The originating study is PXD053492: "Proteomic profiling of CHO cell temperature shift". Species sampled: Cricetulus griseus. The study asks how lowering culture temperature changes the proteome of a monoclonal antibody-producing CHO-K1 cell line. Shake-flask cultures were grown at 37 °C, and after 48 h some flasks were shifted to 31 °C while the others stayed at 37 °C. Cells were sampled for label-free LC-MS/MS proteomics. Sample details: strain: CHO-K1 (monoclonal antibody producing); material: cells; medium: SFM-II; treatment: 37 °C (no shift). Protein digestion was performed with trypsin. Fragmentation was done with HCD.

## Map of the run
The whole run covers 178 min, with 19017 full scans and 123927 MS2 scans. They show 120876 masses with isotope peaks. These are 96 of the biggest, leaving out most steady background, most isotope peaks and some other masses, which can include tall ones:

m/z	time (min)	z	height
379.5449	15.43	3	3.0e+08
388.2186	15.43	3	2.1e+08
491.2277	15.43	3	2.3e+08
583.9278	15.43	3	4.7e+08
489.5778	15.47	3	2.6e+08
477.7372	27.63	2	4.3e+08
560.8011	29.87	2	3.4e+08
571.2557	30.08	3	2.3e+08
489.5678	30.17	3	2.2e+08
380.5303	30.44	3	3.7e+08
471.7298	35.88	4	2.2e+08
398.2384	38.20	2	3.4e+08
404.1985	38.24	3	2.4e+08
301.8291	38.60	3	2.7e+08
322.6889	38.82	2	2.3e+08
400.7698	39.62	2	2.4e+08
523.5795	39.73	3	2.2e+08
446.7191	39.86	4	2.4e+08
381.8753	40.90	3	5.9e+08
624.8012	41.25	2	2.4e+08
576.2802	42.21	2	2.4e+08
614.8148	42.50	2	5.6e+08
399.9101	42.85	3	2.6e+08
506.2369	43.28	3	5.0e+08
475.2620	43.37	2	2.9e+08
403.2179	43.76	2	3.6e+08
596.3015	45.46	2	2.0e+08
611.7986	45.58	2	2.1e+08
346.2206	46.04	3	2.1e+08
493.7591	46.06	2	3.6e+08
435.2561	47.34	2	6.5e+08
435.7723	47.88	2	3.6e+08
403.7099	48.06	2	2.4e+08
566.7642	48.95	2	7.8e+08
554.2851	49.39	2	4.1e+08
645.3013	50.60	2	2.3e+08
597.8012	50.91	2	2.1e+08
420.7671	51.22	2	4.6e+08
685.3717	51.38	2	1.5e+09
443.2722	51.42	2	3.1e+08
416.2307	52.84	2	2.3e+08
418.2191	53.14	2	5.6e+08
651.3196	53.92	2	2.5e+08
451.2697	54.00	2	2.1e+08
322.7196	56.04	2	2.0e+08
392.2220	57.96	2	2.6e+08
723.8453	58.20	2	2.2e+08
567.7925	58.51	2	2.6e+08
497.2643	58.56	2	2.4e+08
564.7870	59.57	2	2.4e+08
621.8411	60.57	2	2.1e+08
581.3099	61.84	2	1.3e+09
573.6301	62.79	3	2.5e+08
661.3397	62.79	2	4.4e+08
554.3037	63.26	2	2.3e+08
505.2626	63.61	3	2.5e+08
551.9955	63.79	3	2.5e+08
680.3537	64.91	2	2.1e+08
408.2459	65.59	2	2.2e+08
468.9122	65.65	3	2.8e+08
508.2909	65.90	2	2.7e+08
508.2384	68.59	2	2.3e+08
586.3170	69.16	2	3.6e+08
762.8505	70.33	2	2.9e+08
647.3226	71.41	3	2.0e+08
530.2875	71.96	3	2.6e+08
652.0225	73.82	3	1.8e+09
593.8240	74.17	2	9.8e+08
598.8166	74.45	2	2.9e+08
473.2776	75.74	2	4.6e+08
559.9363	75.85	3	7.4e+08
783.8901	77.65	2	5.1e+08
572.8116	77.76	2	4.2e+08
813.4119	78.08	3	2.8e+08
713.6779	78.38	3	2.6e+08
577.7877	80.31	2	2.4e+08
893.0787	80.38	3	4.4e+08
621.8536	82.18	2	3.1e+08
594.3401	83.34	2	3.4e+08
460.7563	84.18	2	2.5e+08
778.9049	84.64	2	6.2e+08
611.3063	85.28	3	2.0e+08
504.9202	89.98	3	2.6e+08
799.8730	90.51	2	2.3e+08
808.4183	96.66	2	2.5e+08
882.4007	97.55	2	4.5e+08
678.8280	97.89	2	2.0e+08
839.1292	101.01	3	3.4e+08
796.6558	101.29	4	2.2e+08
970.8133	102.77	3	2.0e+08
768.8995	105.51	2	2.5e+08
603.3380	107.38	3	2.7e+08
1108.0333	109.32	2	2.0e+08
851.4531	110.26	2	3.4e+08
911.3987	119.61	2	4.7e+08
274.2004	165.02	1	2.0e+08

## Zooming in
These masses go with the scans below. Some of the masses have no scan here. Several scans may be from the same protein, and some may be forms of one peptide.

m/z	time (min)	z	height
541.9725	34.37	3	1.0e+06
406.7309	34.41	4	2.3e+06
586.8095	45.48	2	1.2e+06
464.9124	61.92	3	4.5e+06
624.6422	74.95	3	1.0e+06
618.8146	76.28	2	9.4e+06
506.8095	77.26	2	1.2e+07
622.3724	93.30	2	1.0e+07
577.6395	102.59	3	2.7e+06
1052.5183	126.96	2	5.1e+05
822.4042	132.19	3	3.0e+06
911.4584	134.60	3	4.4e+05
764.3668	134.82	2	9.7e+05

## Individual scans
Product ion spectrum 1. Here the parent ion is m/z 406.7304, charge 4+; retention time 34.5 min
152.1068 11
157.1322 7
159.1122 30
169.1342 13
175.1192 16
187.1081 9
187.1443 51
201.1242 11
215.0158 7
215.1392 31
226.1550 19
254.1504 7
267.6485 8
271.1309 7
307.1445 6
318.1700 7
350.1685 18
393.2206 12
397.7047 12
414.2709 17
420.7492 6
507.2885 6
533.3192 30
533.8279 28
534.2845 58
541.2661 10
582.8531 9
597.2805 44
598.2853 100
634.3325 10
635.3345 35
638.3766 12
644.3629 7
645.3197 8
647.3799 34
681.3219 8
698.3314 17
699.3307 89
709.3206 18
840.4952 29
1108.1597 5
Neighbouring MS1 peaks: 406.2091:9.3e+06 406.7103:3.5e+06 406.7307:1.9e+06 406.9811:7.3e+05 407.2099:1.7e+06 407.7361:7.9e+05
Best candidate: SGSVEVPKPNKSPGIK (confidence 90%)
Source protein: Nucleolar protein 1 (Nop2, G3GUM9)
Labelled peaks: 159.11 = y3++, 414.27 = y4+, 420.75 = y8++, 533.32 = y10++, 541.27 = b6-H2O+, 582.85 = y11++, 638.38 = y12-H2O++, 647.38 = y12++, 840.50 = y8+

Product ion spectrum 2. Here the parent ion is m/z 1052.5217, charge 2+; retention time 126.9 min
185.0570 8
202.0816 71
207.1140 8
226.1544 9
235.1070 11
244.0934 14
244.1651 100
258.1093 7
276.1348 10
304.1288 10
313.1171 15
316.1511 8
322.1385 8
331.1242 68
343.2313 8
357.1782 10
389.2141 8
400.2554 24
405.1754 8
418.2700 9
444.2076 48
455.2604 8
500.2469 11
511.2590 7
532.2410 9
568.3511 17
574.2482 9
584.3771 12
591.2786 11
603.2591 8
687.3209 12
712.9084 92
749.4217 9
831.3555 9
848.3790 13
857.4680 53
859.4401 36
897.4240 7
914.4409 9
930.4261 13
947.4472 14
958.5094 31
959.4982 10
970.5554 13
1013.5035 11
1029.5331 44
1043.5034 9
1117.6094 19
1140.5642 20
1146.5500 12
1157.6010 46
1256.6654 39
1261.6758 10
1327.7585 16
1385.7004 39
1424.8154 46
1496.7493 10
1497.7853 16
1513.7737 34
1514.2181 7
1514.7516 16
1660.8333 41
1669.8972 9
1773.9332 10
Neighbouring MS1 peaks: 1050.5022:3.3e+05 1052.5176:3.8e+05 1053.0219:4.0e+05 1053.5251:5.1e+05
Best candidate: NSEIFQEVQAVC(cam)DALGVPK (confidence 99%)
Source protein: LOW QUALITY PROTEIN: protein FAM98B isoform X2 (Fam98b, A0A9J7JLZ0)
Labelled peaks: 185.06 = b2-NH3+, 202.08 = b2+, 226.15 = y2-H2O+, 244.17 = y2+, 258.11 = int(QE), 276.13 = int(FQ), 313.12 = b3-H2O+, 331.12 = b3+, 343.23 = y3+, 357.18 = int(QEV), 400.26 = y4+, 405.18 = int(FQE), 444.21 = b4+, 574.25 = b5-NH3+, 584.38 = y6+, 591.28 = b5+, 831.36 = b7-NH3+, 848.38 = b7+, 859.44 = y8+, 930.43 = b8-NH3+, 947.45 = b8+, 958.51 = y9+, 1029.53 = y10+, 1043.50 = precursor-H2O++, 1140.56 = y11-NH3+, 1146.55 = b10+, 1157.60 = y11+, 1256.67 = y12+, 1385.70 = y13+, 1496.75 = y14-NH3+, 1513.77 = y14+, 1660.83 = y15+, 1773.93 = y16+

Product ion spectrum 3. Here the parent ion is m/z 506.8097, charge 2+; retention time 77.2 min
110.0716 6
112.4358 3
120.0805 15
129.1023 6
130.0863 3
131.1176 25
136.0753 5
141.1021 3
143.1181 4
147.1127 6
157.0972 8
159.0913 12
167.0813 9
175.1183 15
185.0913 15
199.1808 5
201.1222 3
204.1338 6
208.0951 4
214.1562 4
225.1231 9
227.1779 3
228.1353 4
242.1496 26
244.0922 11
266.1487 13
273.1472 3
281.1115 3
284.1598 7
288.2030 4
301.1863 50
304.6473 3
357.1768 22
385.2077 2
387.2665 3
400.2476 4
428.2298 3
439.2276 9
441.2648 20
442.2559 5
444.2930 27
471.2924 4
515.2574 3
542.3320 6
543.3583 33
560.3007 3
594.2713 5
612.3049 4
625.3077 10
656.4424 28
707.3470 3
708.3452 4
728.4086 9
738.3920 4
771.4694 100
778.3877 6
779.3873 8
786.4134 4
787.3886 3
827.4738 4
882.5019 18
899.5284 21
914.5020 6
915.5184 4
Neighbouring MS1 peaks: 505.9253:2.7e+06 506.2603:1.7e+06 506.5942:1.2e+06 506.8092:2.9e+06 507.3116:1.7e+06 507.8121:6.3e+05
Best candidate: IQDIVGVLR (confidence 99%)
Source protein: Nucleolar protein 1 (Nop2, G3GUM9)
Labelled peaks: 129.10 = int(VG-CO), 157.10 = int(VG), 175.12 = y1+, 214.16 = a2+, 225.12 = b2-NH3+, 242.15 = b2+, 244.09 = int(QD), 288.20 = y2+, 357.18 = b3+, 385.21 = int(DIVG), 387.27 = y3+, 441.26 = y8-H2O++, 444.29 = y4+, 543.36 = y5+, 656.44 = y6+, 771.47 = y7+, 882.50 = y8-NH3+, 899.53 = y8+

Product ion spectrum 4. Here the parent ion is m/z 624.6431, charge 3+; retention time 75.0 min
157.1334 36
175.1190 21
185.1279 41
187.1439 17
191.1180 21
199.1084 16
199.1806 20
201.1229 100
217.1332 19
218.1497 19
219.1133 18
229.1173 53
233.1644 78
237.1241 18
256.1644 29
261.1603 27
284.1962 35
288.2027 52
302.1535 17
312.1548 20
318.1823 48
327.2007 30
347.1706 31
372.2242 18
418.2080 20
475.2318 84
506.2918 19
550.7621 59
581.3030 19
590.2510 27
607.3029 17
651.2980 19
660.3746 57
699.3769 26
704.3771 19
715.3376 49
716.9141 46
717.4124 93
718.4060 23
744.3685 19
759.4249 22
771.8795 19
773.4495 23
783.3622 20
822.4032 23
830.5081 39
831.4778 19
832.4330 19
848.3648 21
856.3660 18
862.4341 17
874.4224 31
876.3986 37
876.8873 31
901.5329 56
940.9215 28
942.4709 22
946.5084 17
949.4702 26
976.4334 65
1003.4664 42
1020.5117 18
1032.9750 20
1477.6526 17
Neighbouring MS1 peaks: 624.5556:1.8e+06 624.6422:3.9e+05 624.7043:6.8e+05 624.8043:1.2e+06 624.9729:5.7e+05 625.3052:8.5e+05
Best candidate: DLTLSEGDVHTLGC(cam)GVAK (confidence 90%)
Source protein: Integrin alpha-V (I79_010178, G3HHR9)
Labelled peaks: 201.12 = a2+, 218.15 = y2+, 229.12 = b2+, 312.15 = b3-H2O+, 607.30 = y12++, 704.38 = y7+, 715.34 = y14++, 771.88 = y15++, 822.40 = y16++, 942.47 = y9+

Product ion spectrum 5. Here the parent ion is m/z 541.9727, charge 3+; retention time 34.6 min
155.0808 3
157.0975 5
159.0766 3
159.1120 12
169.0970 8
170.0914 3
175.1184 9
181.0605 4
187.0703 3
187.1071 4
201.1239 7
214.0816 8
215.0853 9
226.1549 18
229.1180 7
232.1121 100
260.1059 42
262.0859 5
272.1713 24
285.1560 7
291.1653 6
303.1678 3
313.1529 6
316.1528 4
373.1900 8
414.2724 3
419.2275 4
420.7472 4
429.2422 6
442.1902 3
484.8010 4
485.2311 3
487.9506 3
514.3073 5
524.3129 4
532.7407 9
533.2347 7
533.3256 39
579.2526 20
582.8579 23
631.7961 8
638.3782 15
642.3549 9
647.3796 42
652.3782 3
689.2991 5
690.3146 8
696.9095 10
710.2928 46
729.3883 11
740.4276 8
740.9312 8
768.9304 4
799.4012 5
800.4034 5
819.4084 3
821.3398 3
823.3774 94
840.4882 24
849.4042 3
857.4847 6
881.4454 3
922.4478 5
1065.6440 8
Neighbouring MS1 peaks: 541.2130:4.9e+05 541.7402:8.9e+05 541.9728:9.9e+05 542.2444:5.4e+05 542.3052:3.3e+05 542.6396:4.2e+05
Same neutral mass as scan 1, at another charge and at about the same time. Recurring here: scan 1's y3++, y4+, y8+, y8++, y10++, y11++ and y12++.
Best candidate: SGSVEVPKPNKSPGIK (confidence 99%)
Source protein: Nucleolar protein 1 (Nop2, G3GUM9)
Labelled peaks: 159.11 = y3++, 214.08 = b3-H2O+, 313.15 = b4-H2O+, 414.27 = y4+, 420.75 = y8++, 442.19 = b5-H2O+, 484.80 = y9++, 524.31 = y10-H2O++, 533.33 = y10++, 582.86 = y11++, 638.38 = y12-H2O++, 647.38 = y12++, 652.38 = int(PKPNKS), 696.91 = y13++, 740.43 = y14++, 740.93 = y14++ M+1, 768.93 = y15++, 840.49 = y8+, 1065.64 = y10+
Probable second peptide in the scan: C(cam)VIMC(cam)QGSK, charge 2, m/z 541.74; its peaks: 260.11 = b2+, 291.17 = y3+, 373.19 = b3+, 579.25 = y5+, 710.29 = y6+, 823.38 = y7+, 922.45 = y8+

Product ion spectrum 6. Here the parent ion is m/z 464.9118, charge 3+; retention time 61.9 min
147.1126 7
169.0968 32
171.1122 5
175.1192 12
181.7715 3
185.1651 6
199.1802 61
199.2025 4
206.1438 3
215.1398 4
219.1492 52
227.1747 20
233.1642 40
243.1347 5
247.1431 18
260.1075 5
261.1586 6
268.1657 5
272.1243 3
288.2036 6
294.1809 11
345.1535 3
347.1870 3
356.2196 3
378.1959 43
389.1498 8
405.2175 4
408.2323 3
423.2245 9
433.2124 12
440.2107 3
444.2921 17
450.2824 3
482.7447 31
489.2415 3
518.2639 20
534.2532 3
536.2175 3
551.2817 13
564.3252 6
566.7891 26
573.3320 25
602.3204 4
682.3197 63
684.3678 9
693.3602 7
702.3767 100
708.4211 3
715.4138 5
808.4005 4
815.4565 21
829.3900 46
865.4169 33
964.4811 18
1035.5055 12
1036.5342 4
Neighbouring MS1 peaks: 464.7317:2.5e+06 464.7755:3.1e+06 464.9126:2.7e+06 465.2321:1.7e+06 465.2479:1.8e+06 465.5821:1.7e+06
Best candidate: FLPAVGDENFKR (confidence 99%)
Source protein: Nucleolar protein 1 (Nop2, G3GUM9)
Labelled peaks: 175.12 = y1+, 233.16 = a2+, 261.16 = b2+, 268.17 = int(PAV), 272.12 = int(VGD), 347.19 = y5++, 378.20 = y10+++, 433.21 = y7++, 440.21 = int(PAVGD), 450.28 = y3+, 482.74 = y8++, 518.26 = y9++, 564.33 = y4+, 566.79 = y10++, 693.36 = y5+, 808.40 = y6+, 865.42 = y7+, 964.48 = y8+, 1035.51 = y9+
Probable second peptide in the scan: VFMQEFK, charge 2, m/z 464.73; its peaks: 147.11 = y1+, 247.14 = b2+, 294.18 = y2+, 423.22 = y3+, 551.28 = y4+, 682.32 = y5+, 829.39 = y6+

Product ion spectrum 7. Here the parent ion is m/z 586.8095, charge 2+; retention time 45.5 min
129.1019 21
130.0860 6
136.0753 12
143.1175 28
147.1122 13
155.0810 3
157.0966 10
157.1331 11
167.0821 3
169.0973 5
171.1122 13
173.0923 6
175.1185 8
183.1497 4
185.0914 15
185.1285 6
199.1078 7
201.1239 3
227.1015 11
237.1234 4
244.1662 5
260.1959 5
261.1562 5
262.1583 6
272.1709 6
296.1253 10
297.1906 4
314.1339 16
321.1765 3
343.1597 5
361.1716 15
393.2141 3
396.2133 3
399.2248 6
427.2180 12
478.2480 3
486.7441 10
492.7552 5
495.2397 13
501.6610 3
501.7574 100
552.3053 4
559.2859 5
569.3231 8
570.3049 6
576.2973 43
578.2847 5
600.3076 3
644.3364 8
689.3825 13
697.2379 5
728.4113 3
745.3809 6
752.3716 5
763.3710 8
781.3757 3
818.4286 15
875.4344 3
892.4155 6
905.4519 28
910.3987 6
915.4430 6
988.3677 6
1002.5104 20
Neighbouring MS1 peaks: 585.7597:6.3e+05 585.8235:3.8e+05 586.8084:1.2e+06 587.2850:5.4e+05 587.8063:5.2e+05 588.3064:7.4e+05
Best candidate: AVPSELPSASSK (confidence 99%)
Source protein: Transcription initiation factor IIE subunit beta (Gtf2e2, G3H610)
Labelled peaks: 129.10 = y1-H2O+, 130.09 = y1-NH3+, 143.12 = a2+, 147.11 = y1+, 157.10 = int(PS-CO), 167.08 = int(PS-H2O), 171.11 = b2+, 185.09 = int(PS), 296.13 = int(PSE-H2O), 314.13 = int(PSE), 321.18 = y3+, 343.16 = int(PSAS), 427.22 = int(PSEL), 492.76 = y10-H2O++, 501.76 = y10++, 576.30 = y6+, 689.38 = y7+, 818.43 = y8+, 905.45 = y9+, 1002.51 = y10+

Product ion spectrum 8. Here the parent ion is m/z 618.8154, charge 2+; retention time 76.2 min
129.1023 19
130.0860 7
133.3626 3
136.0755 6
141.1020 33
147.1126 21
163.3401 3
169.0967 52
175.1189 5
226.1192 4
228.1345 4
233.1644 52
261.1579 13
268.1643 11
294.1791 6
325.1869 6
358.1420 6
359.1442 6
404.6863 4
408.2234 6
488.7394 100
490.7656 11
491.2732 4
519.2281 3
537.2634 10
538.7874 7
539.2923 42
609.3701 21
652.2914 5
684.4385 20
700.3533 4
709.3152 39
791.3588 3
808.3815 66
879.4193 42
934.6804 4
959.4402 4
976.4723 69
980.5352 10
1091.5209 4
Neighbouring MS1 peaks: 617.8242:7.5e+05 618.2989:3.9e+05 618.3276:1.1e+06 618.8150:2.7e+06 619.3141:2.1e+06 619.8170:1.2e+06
Relative to scan 6, the neutral mass is about 156.10 Da lighter. Shared peaks include that scan's b2+. Moved by the same mass: scan 6's y3+ to 294.18 (y2+ here), y4+ to 408.22 (y3+ here), y5+ to 537.26 (y4+ here), y6+ to 652.29 (y5+ here), y7+ to 709.32 (y6+ here).
Best candidate: FLPAVGDENFK (confidence 99%)
Source protein: Nucleolar protein 1 (Nop2, G3GUM9)
Labelled peaks: 129.10 = y1-H2O+, 130.09 = y1-NH3+, 141.10 = int(PA-CO), 147.11 = y1+, 169.10 = int(PA), 228.13 = int(AVG), 233.16 = a2+, 261.16 = b2+, 268.16 = int(PAV), 294.18 = y2+, 325.19 = int(PAVG), 408.22 = y3+, 488.74 = y9++, 537.26 = y4+, 652.29 = y5+, 709.32 = y6+, 791.36 = y7-NH3+, 808.38 = y7+, 879.42 = y8+, 959.44 = y9-NH3+, 976.47 = y9+

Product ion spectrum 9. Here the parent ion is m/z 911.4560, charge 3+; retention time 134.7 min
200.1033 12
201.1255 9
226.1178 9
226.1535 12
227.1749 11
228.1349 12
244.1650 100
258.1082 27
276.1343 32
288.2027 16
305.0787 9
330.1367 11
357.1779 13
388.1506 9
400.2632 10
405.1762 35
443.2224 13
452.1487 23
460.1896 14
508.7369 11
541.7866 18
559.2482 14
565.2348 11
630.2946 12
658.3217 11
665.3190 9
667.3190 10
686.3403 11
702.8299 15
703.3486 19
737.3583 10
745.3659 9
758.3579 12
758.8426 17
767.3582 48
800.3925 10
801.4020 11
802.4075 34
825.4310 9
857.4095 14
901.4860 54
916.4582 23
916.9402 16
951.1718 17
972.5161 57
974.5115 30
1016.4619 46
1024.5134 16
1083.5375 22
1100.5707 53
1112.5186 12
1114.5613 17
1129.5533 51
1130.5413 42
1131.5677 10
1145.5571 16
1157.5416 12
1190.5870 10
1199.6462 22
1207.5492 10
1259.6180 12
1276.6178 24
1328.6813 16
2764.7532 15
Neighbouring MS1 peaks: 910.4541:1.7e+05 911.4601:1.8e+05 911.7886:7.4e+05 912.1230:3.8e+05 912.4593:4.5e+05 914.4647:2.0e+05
Best candidate: NSQLDKNSEIFQEVQAVCDALGVPK (confidence 99%)
Source protein: LOW QUALITY PROTEIN: protein FAM98B isoform X2 (Fam98b, A0A9J7JLZ0)
Labelled peaks: 200.10 = int(QA), 226.15 = y2-H2O+, 228.13 = int(VQ), 244.17 = y2+, 258.11 = int(QE), 276.13 = int(FQ), 330.14 = b3+, 357.18 = int(QLD), 400.26 = y4+, 405.18 = int(FQE), 443.22 = b4+, 508.74 = b9++, 541.79 = y11-H2O++, 630.29 = b11-NH3++, 686.34 = b6+, 702.83 = b12++, 758.36 = b13-H2O++, 758.84 = b13-NH3++, 767.36 = b13++, 800.39 = b7+, 802.41 = y8+, 901.49 = y9+, 916.46 = b16++, 972.52 = y10+, 1016.46 = b9+, 1083.54 = y11-NH3+, 1100.57 = y11+, 1112.52 = b10-NH3+, 1129.55 = b10+, 1145.56 = y21++, 1199.65 = y12+, 1276.62 = b11+, 1328.68 = y13+

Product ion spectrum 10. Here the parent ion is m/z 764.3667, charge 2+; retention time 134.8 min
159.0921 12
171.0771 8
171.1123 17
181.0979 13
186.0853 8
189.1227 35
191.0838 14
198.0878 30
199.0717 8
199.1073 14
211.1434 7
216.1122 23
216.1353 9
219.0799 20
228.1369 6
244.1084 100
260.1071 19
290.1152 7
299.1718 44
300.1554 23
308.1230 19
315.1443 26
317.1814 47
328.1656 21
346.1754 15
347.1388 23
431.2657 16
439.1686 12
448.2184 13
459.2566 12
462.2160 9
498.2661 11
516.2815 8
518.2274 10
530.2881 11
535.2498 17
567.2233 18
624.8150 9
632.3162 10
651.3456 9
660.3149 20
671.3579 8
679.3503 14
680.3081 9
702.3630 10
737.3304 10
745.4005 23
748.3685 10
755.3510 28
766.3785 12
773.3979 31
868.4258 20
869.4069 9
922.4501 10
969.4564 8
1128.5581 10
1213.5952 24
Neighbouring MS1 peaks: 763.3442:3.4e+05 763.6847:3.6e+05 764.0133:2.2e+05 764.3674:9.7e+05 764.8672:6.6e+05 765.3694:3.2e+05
Best candidate: GWAPTFIGYSMQGL (confidence 99%)
Source protein: Solute carrier family 25 member 3 (Slc25a3, A0A8C2M651)
Labelled peaks: 159.09 = immonium W, 171.11 = y2-H2O+, 181.10 = int(PT-H2O), 186.09 = int(QG), 189.12 = y2+, 191.08 = int(SM-CO), 199.11 = int(PT), 216.11 = a2+, 219.08 = int(SM), 244.11 = b2+, 260.11 = int(MQ), 290.12 = int(GYS-H2O), 299.17 = y3-H2O+, 300.16 = y3-NH3+, 308.12 = int(GYS), 315.14 = b3+, 317.18 = y3+, 328.17 = int(PTF-H2O), 346.18 = int(PTF), 347.14 = int(SMQ), 448.22 = y4+, 459.26 = int(PTFI), 516.28 = int(PTFIG), 518.23 = y5-NH3+, 535.25 = y5+, 632.32 = a6+, 660.31 = b6+, 680.31 = y6-H2O+, 737.33 = y7-H2O+, 745.40 = a7+, 755.35 = y7+, 773.40 = b7+, 868.43 = y8+, 1213.60 = y11+

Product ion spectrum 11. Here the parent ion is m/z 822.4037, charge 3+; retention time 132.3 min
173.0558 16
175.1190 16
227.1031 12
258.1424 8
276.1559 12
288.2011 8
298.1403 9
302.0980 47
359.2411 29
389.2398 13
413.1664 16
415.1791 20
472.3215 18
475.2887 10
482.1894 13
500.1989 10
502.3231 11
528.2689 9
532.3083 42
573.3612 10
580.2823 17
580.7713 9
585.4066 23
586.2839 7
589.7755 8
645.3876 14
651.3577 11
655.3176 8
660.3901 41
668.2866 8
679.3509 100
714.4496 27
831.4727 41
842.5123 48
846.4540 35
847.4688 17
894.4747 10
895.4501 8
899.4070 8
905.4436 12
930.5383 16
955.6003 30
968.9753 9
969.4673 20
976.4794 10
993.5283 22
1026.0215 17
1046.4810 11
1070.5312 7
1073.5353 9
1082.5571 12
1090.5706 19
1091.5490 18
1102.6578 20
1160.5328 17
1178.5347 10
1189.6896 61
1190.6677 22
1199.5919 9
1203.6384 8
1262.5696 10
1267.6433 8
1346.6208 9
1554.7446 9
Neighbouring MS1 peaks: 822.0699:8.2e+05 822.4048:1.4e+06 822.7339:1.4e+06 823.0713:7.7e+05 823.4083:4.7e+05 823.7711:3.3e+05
Best candidate: AAEGGLSSPEFSELC(cam)VWLGSQIK (confidence 90%)
Source protein: LOW QUALITY PROTEIN: protein FAM98B isoform X2 (Fam98b, A0A9J7JLZ0)
Labelled peaks: 258.14 = y5-NH3++, 475.29 = y4+, 532.31 = y5+, 586.28 = b7+, 645.39 = y6+, 831.47 = y7+, 899.41 = b10+, 930.54 = y8+, 1046.48 = b11+, 1073.54 = y9-NH3+, 1090.57 = y9+, 1203.64 = y10+, 1262.57 = b13+

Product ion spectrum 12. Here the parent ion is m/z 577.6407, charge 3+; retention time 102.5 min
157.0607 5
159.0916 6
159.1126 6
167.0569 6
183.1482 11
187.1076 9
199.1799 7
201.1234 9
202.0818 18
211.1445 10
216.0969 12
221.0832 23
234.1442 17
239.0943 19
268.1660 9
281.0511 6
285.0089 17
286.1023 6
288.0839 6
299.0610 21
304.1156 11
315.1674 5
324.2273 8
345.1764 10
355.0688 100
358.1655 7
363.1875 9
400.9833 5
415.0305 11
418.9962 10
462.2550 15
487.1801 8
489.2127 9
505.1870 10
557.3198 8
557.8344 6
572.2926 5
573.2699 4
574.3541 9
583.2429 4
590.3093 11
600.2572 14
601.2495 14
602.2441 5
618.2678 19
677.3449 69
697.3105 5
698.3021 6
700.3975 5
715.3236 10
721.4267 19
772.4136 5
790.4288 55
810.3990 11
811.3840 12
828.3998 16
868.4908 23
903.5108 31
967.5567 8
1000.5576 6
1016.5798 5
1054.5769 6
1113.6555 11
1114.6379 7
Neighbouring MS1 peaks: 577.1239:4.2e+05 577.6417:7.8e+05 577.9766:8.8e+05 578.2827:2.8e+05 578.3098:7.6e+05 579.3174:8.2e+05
Best candidate: SNTSDIPLLLSQVESK (confidence 99%)
Source protein: LOW QUALITY PROTEIN: protein FAM98B isoform X2 (Fam98b, A0A9J7JLZ0)
Labelled peaks: 183.15 = int(IP-CO), 201.12 = int(LS), 202.08 = b2+, 211.14 = int(IP), 216.10 = int(NT), 234.14 = y2+, 286.10 = b3-NH3+, 304.12 = int(TSD), 315.17 = int(SQV), 324.23 = int(IPL), 345.18 = y3-H2O+, 363.19 = y3+, 462.26 = y4+, 487.18 = b5-H2O+, 505.19 = b5+, 590.31 = y5+, 600.26 = b6-H2O+, 601.25 = b6-NH3+, 618.27 = b6+, 677.34 = y6+, 697.31 = b7-H2O+, 698.30 = b7-NH3+, 715.32 = b7+, 772.41 = y7-H2O+, 790.43 = y7+, 810.40 = b8-H2O+, 811.38 = b8-NH3+, 828.40 = b8+, 903.51 = y8+, 1054.58 = b10+, 1113.66 = y10+

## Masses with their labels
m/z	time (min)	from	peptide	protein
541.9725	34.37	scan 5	SGSVEVPKPNKSPGIK	Nop2
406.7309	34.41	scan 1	SGSVEVPKPNKSPGIK	Nop2
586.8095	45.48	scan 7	AVPSELPSASSK	Gtf2e2
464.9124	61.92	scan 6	FLPAVGDENFKR	Nop2
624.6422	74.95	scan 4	DLTLSEGDVHTLGC(cam)GVAK	Integrin alpha-V (G3HHR9)
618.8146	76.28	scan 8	FLPAVGDENFK	Nop2
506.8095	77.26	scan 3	IQDIVGVLR	Nop2
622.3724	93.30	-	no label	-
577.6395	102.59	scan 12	SNTSDIPLLLSQVESK	Fam98b
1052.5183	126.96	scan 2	NSEIFQEVQAVC(cam)DALGVPK	Fam98b
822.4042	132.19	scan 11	AAEGGLSSPEFSELC(cam)VWLGSQIK	Fam98b
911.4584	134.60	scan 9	NSQLDKNSEIFQEVQAVCDALGVPK	Fam98b
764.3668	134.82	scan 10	GWAPTFIGYSMQGL	Slc25a3

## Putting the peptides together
- Scans 1, 3, 5, 6 and 8: 4 peptides of Nucleolar protein 1 (Nop2, G3GUM9). These scans cover residues 32-43, 57-72 and 225-233 of its 790 residues.
- Scans 2, 9, 11 and 12: 4 peptides of LOW QUALITY PROTEIN: protein FAM98B isoform X2 (Fam98b, A0A9J7JLZ0). These scans cover residues 38-60 and 137-177 of its 428 residues.